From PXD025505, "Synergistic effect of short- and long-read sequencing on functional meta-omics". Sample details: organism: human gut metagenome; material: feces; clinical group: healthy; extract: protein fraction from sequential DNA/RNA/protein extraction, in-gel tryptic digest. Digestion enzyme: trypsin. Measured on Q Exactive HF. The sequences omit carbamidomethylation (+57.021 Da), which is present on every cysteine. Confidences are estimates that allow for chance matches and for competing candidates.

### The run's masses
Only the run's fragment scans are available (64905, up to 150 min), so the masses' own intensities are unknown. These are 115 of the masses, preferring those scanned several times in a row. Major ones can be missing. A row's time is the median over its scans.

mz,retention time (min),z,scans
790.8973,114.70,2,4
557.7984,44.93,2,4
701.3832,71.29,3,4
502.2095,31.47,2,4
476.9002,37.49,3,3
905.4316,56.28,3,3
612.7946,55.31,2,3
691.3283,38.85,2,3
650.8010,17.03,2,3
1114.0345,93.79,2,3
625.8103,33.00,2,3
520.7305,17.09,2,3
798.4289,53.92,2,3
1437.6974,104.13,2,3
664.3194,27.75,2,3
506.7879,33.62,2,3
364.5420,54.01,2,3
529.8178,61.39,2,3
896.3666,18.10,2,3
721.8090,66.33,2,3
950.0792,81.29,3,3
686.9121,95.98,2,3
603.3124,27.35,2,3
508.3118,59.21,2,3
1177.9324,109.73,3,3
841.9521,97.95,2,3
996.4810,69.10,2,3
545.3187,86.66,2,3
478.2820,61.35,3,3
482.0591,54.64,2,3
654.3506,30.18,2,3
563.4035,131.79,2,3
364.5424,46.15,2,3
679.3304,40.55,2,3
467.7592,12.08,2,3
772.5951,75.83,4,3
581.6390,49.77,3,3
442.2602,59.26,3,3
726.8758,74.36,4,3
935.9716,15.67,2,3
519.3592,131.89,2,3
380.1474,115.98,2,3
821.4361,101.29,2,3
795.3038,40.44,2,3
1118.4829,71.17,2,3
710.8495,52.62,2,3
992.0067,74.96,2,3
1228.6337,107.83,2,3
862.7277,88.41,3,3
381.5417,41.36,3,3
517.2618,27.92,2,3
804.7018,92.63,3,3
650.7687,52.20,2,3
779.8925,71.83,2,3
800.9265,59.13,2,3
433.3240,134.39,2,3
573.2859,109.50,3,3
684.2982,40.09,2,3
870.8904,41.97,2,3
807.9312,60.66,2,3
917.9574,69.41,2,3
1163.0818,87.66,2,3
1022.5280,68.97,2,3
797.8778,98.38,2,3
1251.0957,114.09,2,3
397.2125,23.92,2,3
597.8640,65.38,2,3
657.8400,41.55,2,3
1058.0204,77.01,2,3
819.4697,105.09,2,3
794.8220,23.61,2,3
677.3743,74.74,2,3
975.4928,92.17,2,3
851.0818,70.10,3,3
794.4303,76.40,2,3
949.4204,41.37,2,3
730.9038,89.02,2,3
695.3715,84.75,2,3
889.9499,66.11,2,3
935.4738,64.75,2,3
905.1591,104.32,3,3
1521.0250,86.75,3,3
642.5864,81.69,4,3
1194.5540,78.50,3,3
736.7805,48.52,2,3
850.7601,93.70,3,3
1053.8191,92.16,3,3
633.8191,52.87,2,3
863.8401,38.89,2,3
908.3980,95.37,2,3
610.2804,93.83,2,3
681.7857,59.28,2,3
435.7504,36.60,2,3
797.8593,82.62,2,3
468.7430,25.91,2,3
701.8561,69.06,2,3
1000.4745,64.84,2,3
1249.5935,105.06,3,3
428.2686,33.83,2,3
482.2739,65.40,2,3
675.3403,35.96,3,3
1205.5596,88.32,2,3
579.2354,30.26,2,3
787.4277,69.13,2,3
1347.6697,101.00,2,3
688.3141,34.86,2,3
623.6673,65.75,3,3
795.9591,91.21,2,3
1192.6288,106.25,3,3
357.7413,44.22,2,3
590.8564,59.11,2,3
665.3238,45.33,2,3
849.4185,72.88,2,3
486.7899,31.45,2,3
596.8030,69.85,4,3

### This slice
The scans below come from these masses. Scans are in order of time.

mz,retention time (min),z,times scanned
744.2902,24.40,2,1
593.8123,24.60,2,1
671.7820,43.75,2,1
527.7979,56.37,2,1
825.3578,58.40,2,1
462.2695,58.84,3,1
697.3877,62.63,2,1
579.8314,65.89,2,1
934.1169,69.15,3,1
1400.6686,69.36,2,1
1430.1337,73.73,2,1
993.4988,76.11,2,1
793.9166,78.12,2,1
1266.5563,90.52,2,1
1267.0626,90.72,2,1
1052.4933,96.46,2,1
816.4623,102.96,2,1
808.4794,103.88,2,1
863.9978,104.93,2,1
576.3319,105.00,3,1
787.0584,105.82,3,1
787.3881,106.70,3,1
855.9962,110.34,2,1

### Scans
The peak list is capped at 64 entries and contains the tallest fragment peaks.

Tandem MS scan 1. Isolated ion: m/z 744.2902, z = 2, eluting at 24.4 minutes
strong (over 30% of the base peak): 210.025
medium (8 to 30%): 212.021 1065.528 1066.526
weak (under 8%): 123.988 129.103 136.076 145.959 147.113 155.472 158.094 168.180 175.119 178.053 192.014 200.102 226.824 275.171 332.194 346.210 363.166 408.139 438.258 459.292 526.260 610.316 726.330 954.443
Shortlist: no confident match

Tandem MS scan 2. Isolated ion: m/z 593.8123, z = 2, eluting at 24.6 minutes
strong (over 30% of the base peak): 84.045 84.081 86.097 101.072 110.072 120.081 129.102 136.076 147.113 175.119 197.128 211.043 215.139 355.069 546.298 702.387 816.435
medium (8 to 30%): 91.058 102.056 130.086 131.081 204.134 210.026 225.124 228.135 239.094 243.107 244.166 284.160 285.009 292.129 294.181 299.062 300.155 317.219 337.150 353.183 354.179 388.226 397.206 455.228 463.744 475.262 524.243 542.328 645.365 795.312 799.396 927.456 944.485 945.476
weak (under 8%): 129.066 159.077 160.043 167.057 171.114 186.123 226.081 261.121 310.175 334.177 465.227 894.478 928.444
Shortlist:
* ELQNGVASAAAR	99%
Peak assignments:
* 84.045 = immonium E-H2O
* 86.097 = immonium L/I
* 101.072 = immonium Q
* 102.056 = a_1
* 175.119 = y_1
* 215.139 = a_2
* 225.124 = b_2-H2O
* 228.135 = int GVA
* 353.183 = b_3-H2O
* 388.226 = y_4
* 463.744 = y_10-H2O++
* 475.262 = y_5
* 524.243 = b_5-H2O
* 546.298 = y_6
* 645.365 = y_7
* 702.387 = y_8
* 799.396 = b_8
* 816.435 = y_9
* 927.456 = y_10-NH3
* 944.485 = y_10

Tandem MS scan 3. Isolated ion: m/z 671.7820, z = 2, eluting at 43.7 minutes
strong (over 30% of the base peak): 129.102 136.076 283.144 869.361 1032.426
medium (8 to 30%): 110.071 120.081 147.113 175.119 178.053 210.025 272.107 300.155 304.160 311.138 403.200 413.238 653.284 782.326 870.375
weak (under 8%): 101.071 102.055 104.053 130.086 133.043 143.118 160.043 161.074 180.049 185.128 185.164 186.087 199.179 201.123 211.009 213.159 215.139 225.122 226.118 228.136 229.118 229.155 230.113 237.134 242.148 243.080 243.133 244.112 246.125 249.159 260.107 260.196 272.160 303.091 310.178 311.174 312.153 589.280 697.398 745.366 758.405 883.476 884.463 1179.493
Shortlist:
* YFYSEGYEER	99%
Peak assignments:
* 102.055 = immonium E
* 120.081 = immonium F
* 136.076 = immonium Y
* 175.119 = y_1
* 283.144 = a_2
* 304.160 = y_2
* 311.138 = b_2
* 653.284 = y_5
* 782.326 = y_6
* 869.361 = y_7
* 1032.426 = y_8
* 1179.493 = y_9

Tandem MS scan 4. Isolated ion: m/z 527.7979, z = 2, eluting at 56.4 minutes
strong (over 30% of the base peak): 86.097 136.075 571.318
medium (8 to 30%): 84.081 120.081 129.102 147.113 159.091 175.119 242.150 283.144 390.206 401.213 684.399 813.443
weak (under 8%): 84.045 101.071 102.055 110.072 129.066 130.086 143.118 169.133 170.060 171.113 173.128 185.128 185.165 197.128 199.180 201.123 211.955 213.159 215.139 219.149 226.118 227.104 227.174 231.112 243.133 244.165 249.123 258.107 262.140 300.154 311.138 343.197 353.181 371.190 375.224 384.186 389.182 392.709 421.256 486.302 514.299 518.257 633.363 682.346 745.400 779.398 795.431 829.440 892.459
Shortlist:
* AGLELGIPER	99%
Peak assignments:
* 84.045 = immonium E-H2O
* 86.097 = immonium L/I
* 101.071 = a_2
* 102.055 = immonium E
* 129.066 = b_2
* 143.118 = int GL-CO
* 171.113 = int GL
* 175.119 = y_1
* 215.139 = int LE-CO
* 227.104 = int PE
* 242.150 = b_3
* 243.133 = int LE
* 300.154 = int GLE
* 343.197 = a_4
* 353.181 = b_4-H2O
* 371.190 = b_4
* 384.186 = y_3-NH3
* 401.213 = y_3
* 514.299 = y_4
* 571.318 = y_5
* 684.399 = y_6
* 795.431 = y_7-H2O
* 813.443 = y_7

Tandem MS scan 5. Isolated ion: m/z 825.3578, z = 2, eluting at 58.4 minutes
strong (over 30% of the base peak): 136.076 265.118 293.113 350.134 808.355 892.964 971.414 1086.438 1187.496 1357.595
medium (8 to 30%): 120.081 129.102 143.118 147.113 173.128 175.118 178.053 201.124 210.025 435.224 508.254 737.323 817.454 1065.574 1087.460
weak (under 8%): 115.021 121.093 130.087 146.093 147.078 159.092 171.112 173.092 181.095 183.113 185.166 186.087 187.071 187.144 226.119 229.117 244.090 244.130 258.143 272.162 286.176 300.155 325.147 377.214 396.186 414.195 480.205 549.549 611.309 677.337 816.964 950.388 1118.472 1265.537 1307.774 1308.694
Shortlist:
* YEGITDYANDMTTR	99%
Peak assignments:
* 136.076 = immonium Y
* 143.118 = int GI-CO
* 171.112 = int GI
* 175.118 = y_1
* 186.087 = int AN
* 187.071 = int EG
* 265.118 = a_2
* 272.162 = int GIT
* 293.113 = b_2
* 300.155 = int EGI
* 350.134 = b_3
* 377.214 = y_3
* 508.254 = y_4
* 737.323 = y_6
* 808.355 = y_7
* 971.414 = y_8
* 1086.438 = y_9
* 1187.496 = y_10
* 1357.595 = y_12

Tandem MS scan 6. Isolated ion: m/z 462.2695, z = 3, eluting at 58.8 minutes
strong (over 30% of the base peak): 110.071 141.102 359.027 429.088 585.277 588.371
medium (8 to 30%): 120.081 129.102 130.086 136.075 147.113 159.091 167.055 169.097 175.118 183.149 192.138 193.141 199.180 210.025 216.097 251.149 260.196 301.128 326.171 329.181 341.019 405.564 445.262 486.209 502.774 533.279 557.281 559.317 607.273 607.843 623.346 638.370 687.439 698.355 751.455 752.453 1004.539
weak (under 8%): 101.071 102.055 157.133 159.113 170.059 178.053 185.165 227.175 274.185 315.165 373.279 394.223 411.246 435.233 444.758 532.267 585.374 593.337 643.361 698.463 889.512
Shortlist:
* YHGAGVIVSQLLK	99%
Peak assignments:
* 101.071 = immonium Q
* 110.071 = immonium H
* 129.102 = y_1-H2O
* 130.086 = y_1-NH3
* 136.075 = immonium Y
* 147.113 = y_1
* 260.196 = y_2
* 301.128 = b_2
* 315.165 = int VSQ
* 329.181 = int SQL
* 373.279 = y_3
* 486.209 = b_5
* 557.281 = a_6
* 585.277 = b_6
* 588.371 = y_5
* 687.439 = y_6
* 698.355 = b_7

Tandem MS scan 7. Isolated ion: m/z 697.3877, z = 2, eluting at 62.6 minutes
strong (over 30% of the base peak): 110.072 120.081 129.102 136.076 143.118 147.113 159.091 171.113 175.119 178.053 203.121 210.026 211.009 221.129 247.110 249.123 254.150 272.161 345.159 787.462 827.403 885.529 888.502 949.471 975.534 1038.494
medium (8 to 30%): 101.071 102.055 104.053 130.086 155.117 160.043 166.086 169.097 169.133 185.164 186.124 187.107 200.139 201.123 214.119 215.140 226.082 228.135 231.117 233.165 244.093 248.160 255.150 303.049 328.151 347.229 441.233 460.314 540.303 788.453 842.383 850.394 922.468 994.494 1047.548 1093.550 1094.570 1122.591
Shortlist:
* GITFSTPTEIVTK	90%
Peak assignments:
* 102.055 = immonium E
* 120.081 = immonium F
* 129.102 = y_1-H2O
* 130.086 = y_1-NH3
* 143.118 = a_2
* 147.113 = y_1
* 171.113 = b_2
* 248.160 = y_2
* 254.150 = b_3-H2O
* 272.161 = b_3
* 328.151 = int PTE
* 347.229 = y_3
* 441.233 = int PTEI
* 460.314 = y_4
* 540.303 = int PTEIV
* 787.462 = y_7
* 888.502 = y_8
* 975.534 = y_9
* 1047.548 = b_10
* 1122.591 = y_10

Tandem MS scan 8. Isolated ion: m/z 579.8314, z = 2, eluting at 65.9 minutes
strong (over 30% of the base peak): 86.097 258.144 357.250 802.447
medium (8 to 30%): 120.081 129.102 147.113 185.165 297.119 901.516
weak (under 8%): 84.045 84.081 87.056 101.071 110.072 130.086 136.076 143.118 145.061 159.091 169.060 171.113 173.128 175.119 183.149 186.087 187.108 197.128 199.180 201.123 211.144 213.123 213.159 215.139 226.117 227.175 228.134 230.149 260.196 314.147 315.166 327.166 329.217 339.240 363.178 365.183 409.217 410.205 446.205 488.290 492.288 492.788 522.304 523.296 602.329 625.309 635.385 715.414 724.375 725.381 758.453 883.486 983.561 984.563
Shortlist:
* SGLVSLNMPLK	99%
Peak assignments:
* 84.081 = immonium K-NH3
* 86.097 = immonium L/I
* 87.056 = immonium N
* 129.102 = y_1-H2O
* 130.086 = y_1-NH3
* 143.118 = int GL-CO
* 145.061 = b_2
* 147.113 = y_1
* 171.113 = int GL
* 173.128 = int SL-CO
* 183.149 = int PL-CO
* 185.165 = int LV-CO
* 187.108 = int VS
* 201.123 = int SL
* 211.144 = int PL
* 213.159 = int LV
* 228.134 = int LN
* 230.149 = a_3
* 258.144 = b_3
* 260.196 = y_2
* 315.166 = int SLN
* 339.240 = y_3-H2O
* 357.250 = y_3
* 446.205 = int SLNM
* 488.290 = y_4
* 602.329 = y_5
* 715.414 = y_6
* 802.447 = y_7
* 901.516 = y_8

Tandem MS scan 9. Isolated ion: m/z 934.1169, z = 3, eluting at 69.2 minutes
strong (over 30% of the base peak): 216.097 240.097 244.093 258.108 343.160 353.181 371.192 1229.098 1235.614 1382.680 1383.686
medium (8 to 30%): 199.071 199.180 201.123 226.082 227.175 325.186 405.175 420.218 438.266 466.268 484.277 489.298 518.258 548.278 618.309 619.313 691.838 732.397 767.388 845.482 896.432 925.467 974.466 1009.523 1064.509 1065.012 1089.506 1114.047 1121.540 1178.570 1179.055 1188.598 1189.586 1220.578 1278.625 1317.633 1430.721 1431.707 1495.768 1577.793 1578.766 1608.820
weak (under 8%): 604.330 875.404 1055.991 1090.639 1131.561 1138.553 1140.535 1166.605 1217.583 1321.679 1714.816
Shortlist:
* NEVTEVNNANHFIEGGNDLLAQSTGR picked at isotope +1	99%
Peak assignments:
* 216.097 = a_2
* 226.082 = b_2-H2O
* 244.093 = b_2
* 343.160 = b_3
* 420.218 = y_4
* 548.278 = y_5
* 619.313 = y_6
* 732.397 = y_7
* 845.482 = y_8
* 1055.991 = y_20-NH3++
* 1064.509 = y_20++
* 1065.012 = y_20++ iso1
* 1114.047 = y_21++
* 1131.561 = y_11
* 1178.570 = y_22++
* 1188.598 = y_12
* 1220.578 = y_23-NH3++
* 1229.098 = y_23++
* 1278.625 = y_24++
* 1317.633 = y_13
* 1430.721 = y_14
* 1577.793 = y_15

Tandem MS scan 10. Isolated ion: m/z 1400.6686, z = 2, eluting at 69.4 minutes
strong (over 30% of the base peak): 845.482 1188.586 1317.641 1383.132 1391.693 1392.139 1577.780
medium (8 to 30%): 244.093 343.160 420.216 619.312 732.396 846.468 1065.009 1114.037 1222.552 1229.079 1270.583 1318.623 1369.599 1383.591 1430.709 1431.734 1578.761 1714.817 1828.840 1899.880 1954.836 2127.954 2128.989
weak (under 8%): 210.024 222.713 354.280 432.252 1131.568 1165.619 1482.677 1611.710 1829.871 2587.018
Shortlist:
* NEVTEVNNANHFIEGGNDLLAQSTGR picked at isotope +1	99%
Peak assignments:
* 244.093 = b_2
* 343.160 = b_3
* 420.216 = y_4
* 619.312 = y_6
* 732.396 = y_7
* 845.482 = y_8
* 1114.037 = y_21++
* 1131.568 = y_11
* 1188.586 = y_12
* 1229.079 = y_23++
* 1317.641 = y_13
* 1369.599 = b_12
* 1430.709 = y_14
* 1482.677 = b_13
* 1577.780 = y_15
* 1611.710 = b_14
* 1714.817 = y_16
* 1954.836 = b_18

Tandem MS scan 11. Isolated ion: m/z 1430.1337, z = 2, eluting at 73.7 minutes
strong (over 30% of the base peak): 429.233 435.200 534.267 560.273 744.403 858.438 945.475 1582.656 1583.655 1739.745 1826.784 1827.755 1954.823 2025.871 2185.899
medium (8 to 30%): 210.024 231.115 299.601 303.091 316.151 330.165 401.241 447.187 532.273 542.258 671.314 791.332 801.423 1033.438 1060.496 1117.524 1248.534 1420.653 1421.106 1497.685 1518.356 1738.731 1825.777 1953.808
Shortlist:
* VTDVM[+15.9949]ICAGASGVSSCMGDSGGPLVCQK	90%
Peak assignments:
* 316.151 = b_3
* 435.200 = y_3
* 534.267 = y_4
* 744.403 = y_6
* 801.423 = y_7
* 858.438 = y_8
* 945.475 = y_9
* 1060.496 = y_10
* 1117.524 = y_11
* 1421.106 = prec-H2O++
* 1582.656 = y_15
* 1738.731 = y_17
* 1825.777 = y_18

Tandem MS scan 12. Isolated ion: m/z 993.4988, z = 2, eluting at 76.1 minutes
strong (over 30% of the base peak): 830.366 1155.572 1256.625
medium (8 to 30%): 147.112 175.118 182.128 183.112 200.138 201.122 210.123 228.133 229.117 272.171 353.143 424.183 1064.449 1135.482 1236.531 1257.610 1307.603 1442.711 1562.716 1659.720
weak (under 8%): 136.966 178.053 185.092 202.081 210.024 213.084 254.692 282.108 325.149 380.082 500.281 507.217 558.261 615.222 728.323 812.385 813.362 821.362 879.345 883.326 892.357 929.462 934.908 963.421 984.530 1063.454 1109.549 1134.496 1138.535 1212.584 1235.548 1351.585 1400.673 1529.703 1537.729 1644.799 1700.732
Shortlist:
* DLLNSWTPENTNTNIPR picked at isotope +1	90%
Peak assignments:
* 175.118 = y_1
* 201.122 = a_2
* 229.117 = b_2
* 272.171 = y_2
* 812.385 = b_7-H2O
* 1138.535 = y_10-NH3
* 1155.572 = y_10
* 1256.625 = y_11
* 1442.711 = y_12

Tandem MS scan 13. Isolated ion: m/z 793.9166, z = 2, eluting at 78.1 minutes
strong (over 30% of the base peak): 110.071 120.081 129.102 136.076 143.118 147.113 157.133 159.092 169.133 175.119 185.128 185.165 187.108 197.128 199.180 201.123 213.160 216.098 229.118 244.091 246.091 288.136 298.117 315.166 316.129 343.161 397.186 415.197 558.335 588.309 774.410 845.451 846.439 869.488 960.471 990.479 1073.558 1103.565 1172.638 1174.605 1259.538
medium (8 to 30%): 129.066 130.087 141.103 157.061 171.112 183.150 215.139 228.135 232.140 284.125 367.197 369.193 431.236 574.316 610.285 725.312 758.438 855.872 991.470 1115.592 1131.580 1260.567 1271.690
Shortlist: no confident match

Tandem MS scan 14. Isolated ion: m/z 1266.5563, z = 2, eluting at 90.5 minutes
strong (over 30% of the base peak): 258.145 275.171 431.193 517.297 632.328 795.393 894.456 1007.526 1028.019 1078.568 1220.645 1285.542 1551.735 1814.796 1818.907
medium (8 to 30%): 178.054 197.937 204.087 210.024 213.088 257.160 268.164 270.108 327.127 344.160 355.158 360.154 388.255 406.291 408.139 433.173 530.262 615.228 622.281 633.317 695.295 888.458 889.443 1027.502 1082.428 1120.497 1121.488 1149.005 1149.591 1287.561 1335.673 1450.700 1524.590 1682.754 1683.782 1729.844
Shortlist:
* AYGPDGCQMTDDAAAIVYDEIQK picked at isotope +1	99%
Peak assignments:
* 213.088 = int PD
* 257.160 = y_2-H2O
* 258.145 = y_2-NH3
* 270.108 = int GPD
* 275.171 = y_2
* 327.127 = int GPDG
* 388.255 = y_3
* 408.139 = int YDE
* 433.173 = int YGPD
* 517.297 = y_4
* 632.328 = y_5
* 795.393 = y_6
* 894.456 = y_7
* 1007.526 = y_8
* 1078.568 = y_9
* 1120.497 = y_20++
* 1149.005 = y_21++
* 1220.645 = y_11
* 1335.673 = y_12
* 1450.700 = y_13
* 1524.590 = b_15
* 1551.735 = y_14

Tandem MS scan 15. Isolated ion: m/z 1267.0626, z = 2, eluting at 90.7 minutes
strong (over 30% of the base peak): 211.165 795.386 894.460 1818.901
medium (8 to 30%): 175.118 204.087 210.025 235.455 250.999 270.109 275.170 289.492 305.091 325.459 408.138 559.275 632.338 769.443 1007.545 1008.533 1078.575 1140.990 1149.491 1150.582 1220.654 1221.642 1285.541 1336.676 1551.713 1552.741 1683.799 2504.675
Shortlist:
* AYGPDGCQMTDDAAAIVYDEIQK picked at isotope +2	85%
* none of these	15%
Peak assignments:
* 270.109 = int GPD
* 275.170 = y_2
* 408.138 = int YDE
* 795.386 = y_6
* 894.460 = y_7
* 1007.545 = y_8
* 1078.575 = y_9
* 1220.654 = y_11

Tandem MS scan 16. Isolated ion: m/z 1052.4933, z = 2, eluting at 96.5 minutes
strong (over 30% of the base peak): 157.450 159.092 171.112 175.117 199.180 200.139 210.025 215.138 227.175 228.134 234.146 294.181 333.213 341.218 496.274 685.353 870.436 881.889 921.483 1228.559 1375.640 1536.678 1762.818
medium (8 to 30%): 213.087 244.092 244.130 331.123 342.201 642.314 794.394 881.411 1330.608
Shortlist:
* LIDPECFTQEWSTYVSK picked at isotope +1	85%
* none of these	15%
Peak assignments:
* 159.092 = immonium W
* 199.180 = a_2
* 227.175 = b_2
* 234.146 = y_2
* 333.213 = y_3
* 342.201 = b_3
* 496.274 = y_4
* 870.436 = y_7
* 1375.640 = y_11

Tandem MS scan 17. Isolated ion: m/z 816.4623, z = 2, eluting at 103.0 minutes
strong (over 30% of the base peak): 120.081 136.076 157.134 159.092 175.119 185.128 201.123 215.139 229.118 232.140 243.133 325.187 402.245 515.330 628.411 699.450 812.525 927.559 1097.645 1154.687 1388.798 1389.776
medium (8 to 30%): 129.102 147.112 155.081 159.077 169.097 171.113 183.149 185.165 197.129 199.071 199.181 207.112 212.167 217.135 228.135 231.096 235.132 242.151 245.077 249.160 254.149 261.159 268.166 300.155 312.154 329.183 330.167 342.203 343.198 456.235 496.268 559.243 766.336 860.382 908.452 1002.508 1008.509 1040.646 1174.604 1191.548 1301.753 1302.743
Shortlist:
* IESFGGLDIALLGIGR picked at isotope +1	75%
* IESFGGIDIALLGIGR picked at isotope +1	25%
Peak assignments for the leading candidate:
* 120.081 = immonium F
* 157.134 = int IA-CO
* 171.113 = int GL
* 175.119 = y_1
* 185.128 = int IA
* 201.123 = int LD-CO
* 215.139 = a_2
* 228.135 = int GGL
* 229.118 = int LD
* 232.140 = y_2
* 243.133 = b_2
* 300.155 = int DIA
* 312.154 = b_3-H2O
* 330.167 = b_3
* 342.203 = int LDI
* 402.245 = y_4
* 515.330 = y_5
* 628.411 = y_6
* 699.450 = y_7
* 927.559 = y_9
* 1040.646 = y_10
* 1154.687 = y_12
* 1301.753 = y_13
* 1388.798 = y_14

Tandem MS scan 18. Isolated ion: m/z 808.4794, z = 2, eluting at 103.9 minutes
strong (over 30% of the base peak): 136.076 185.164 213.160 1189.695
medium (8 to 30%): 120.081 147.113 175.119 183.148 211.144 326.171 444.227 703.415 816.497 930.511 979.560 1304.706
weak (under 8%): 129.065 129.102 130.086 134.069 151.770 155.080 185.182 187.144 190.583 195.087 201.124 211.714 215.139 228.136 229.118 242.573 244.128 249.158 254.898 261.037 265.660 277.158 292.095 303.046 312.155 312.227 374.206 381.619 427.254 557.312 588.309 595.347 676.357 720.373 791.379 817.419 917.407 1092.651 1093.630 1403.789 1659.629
Shortlist:
* LVVDPLYLGCLIIK	99%
Peak assignments:
* 129.102 = y_1-H2O
* 130.086 = y_1-NH3
* 136.076 = immonium Y
* 147.113 = y_1
* 183.148 = int PL-CO
* 185.164 = a_2
* 211.144 = int PL
* 213.160 = b_2
* 312.155 = int VDP
* 312.227 = b_3
* 326.171 = int DPL
* 374.206 = int PLY
* 427.254 = b_4
* 444.227 = int LGCL
* 595.347 = y_10++
* 703.415 = y_6
* 816.497 = y_7
* 979.560 = y_8
* 1092.651 = y_9
* 1189.695 = y_10
* 1403.789 = y_12

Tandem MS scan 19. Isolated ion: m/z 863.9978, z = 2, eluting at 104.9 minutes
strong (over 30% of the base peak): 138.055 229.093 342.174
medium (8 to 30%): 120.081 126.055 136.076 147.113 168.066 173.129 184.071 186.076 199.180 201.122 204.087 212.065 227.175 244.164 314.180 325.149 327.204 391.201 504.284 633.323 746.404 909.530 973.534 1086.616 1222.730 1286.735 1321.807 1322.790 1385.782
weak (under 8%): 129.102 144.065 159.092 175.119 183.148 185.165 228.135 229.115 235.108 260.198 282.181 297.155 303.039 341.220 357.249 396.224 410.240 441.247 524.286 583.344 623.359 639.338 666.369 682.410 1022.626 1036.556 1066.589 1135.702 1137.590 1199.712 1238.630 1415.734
Shortlist:
* NNLVSLINLLELM[+15.9949]PK	90%
Peak assignments:
* 129.102 = y_1-H2O
* 147.113 = y_1
* 173.129 = int SL-CO
* 199.180 = int LI-CO
* 201.122 = int SL
* 212.065 = b_2-NH3
* 227.175 = int LI
* 228.135 = int NL
* 229.093 = b_2
* 244.164 = y_2
* 314.180 = a_3
* 325.149 = b_3-NH3
* 327.204 = y_3-CH4SO
* 342.174 = b_3
* 391.201 = y_3
* 441.247 = b_4
* 504.284 = y_4
* 623.359 = b_6-H2O
* 633.323 = y_5
* 682.410 = y_6-CH4SO
* 746.404 = y_6
* 909.530 = y_8-CH4SO
* 973.534 = y_8
* 1022.626 = y_9-CH4SO
* 1086.616 = y_9
* 1135.702 = y_10-CH4SO
* 1199.712 = y_10
* 1222.730 = y_11-CH4SO
* 1286.735 = y_11
* 1321.807 = y_12-CH4SO
* 1385.782 = y_12

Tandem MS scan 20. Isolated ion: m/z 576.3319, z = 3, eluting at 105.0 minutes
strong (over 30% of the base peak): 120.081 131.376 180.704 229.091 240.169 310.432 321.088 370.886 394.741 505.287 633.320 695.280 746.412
The same neutral mass as scan 19, in a different charge state and at about the same time. Shared peaks include that scan's b_2, y_5 and y_6.
Shortlist:
* NNLVSLINLLELM[+15.9949]PK	60%
* none of these	40%
Peak assignments:
* 229.091 = b_2
* 633.320 = y_5
* 746.412 = y_6

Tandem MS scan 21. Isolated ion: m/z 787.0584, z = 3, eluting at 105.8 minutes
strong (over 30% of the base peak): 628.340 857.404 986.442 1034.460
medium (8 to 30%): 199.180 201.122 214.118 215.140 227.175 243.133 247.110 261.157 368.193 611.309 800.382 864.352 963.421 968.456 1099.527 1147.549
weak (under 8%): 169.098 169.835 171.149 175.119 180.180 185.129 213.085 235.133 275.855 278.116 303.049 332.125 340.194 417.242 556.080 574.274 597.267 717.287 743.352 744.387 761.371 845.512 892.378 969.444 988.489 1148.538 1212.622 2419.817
Shortlist:
* AAAMEGADFVALILEGGDPNGVNK	99%
Peak assignments:
* 185.129 = int AL
* 199.180 = int LI-CO
* 213.085 = int DP
* 214.118 = b_3
* 215.140 = int LE-CO
* 227.175 = int LI
* 243.133 = int LE
* 261.157 = y_2
* 332.125 = int AME
* 368.193 = int PNGV
* 417.242 = y_4
* 611.309 = y_6-NH3
* 628.340 = y_6
* 717.287 = b_8
* 800.382 = y_8
* 857.404 = y_9
* 864.352 = b_9
* 963.421 = b_10
* 968.456 = y_10-H2O
* 969.444 = y_10-NH3
* 986.442 = y_10
* 1034.460 = b_11
* 1099.527 = y_11
* 1147.549 = b_12
* 1212.622 = y_12

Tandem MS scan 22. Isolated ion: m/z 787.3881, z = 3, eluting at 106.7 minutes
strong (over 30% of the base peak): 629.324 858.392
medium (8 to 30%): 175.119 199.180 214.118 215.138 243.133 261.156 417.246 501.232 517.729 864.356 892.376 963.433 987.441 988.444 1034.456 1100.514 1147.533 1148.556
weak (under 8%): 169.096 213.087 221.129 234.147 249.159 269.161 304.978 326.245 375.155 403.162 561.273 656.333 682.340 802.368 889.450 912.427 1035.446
Against scan 21, this peptide measures about 0.99 Da heavier. Shared peaks include scan 21's b_3, b_9, b_10, b_11, b_12, y_2 and y_4. Shifted by that mass: that scan's y_6 to 629.324, y_9 to 858.392, y_10 to 987.441, y_11 to 1100.514.
Shortlist:
* AAAMEGADFVALILEGGDPN[+0.9840]GVNK	90%
Peak assignments:
* 213.087 = int DP
* 214.118 = b_3
* 215.138 = int LE-CO
* 243.133 = int LE
* 261.156 = y_2
* 403.162 = int AAME
* 417.246 = y_4
* 629.324 = y_6
* 858.392 = y_9
* 864.356 = b_9
* 963.433 = b_10
* 987.441 = y_10
* 1034.456 = b_11
* 1100.514 = y_11
* 1147.533 = b_12

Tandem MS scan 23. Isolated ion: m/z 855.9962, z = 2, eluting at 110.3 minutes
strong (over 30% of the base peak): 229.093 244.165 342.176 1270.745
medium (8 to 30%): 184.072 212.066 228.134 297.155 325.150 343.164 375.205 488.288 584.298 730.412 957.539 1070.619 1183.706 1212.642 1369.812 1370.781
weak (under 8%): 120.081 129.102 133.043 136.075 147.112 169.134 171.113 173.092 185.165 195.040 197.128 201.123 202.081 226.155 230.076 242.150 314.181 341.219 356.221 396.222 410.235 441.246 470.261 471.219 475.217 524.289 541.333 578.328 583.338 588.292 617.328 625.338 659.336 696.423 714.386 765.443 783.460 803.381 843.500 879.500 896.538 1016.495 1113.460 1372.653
Compared with scan 19, this peptide measures about 16.00 Da lighter. Recurring here: scan 19's b_2, b_3, b_4, y_1 and y_2. Moved by the same mass: that scan's y_3 to 375.205, y_4 to 488.288, y_5 to 617.328, y_6 to 730.412, y_8 to 957.539.
Shortlist:
* NNLVSLINLLELMPK	99%
Peak assignments:
* 129.102 = y_1-H2O
* 147.112 = y_1
* 201.123 = int SL
* 212.066 = b_2-NH3
* 226.155 = y_2-H2O
* 228.134 = int NL
* 229.093 = b_2
* 244.165 = y_2
* 314.181 = a_3
* 325.150 = b_3-NH3
* 341.219 = int LIN
* 342.176 = b_3
* 375.205 = y_3
* 441.246 = b_4
* 470.261 = int NLLE
* 488.288 = y_4
* 617.328 = y_5
* 730.412 = y_6
* 843.500 = y_7
* 957.539 = y_8
* 1070.619 = y_9
* 1183.706 = y_10
* 1270.745 = y_11
* 1369.812 = y_12

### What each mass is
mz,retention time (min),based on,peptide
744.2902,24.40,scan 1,no label
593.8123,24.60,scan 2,ELQNGVASAAAR
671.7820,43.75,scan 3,YFYSEGYEER
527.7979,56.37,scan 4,AGLELGIPER
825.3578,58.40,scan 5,YEGITDYANDMTTR
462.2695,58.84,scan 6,YHGAGVIVSQLLK
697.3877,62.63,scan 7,GITFSTPTEIVTK
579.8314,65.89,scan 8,SGLVSLNMPLK
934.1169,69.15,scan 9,NEVTEVNNANHFIEGGNDLLAQSTGR picked at isotope +1
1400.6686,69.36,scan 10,NEVTEVNNANHFIEGGNDLLAQSTGR picked at isotope +1
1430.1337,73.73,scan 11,VTDVM[+15.9949]ICAGASGVSSCMGDSGGPLVCQK
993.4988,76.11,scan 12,DLLNSWTPENTNTNIPR picked at isotope +1
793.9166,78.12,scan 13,no label
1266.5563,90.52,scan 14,AYGPDGCQMTDDAAAIVYDEIQK picked at isotope +1
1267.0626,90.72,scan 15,AYGPDGCQMTDDAAAIVYDEIQK picked at isotope +2
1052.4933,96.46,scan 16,LIDPECFTQEWSTYVSK picked at isotope +1
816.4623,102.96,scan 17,IESFGGLDIALLGIGR picked at isotope +1 (I or L uncertain)
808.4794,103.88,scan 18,LVVDPLYLGCLIIK
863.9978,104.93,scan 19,NNLVSLINLLELM[+15.9949]PK
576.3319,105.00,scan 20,NNLVSLINLLELM[+15.9949]PK (uncertain)
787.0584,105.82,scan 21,AAAMEGADFVALILEGGDPNGVNK
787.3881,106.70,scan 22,AAAMEGADFVALILEGGDPN[+0.9840]GVNK
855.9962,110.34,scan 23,NNLVSLINLLELMPK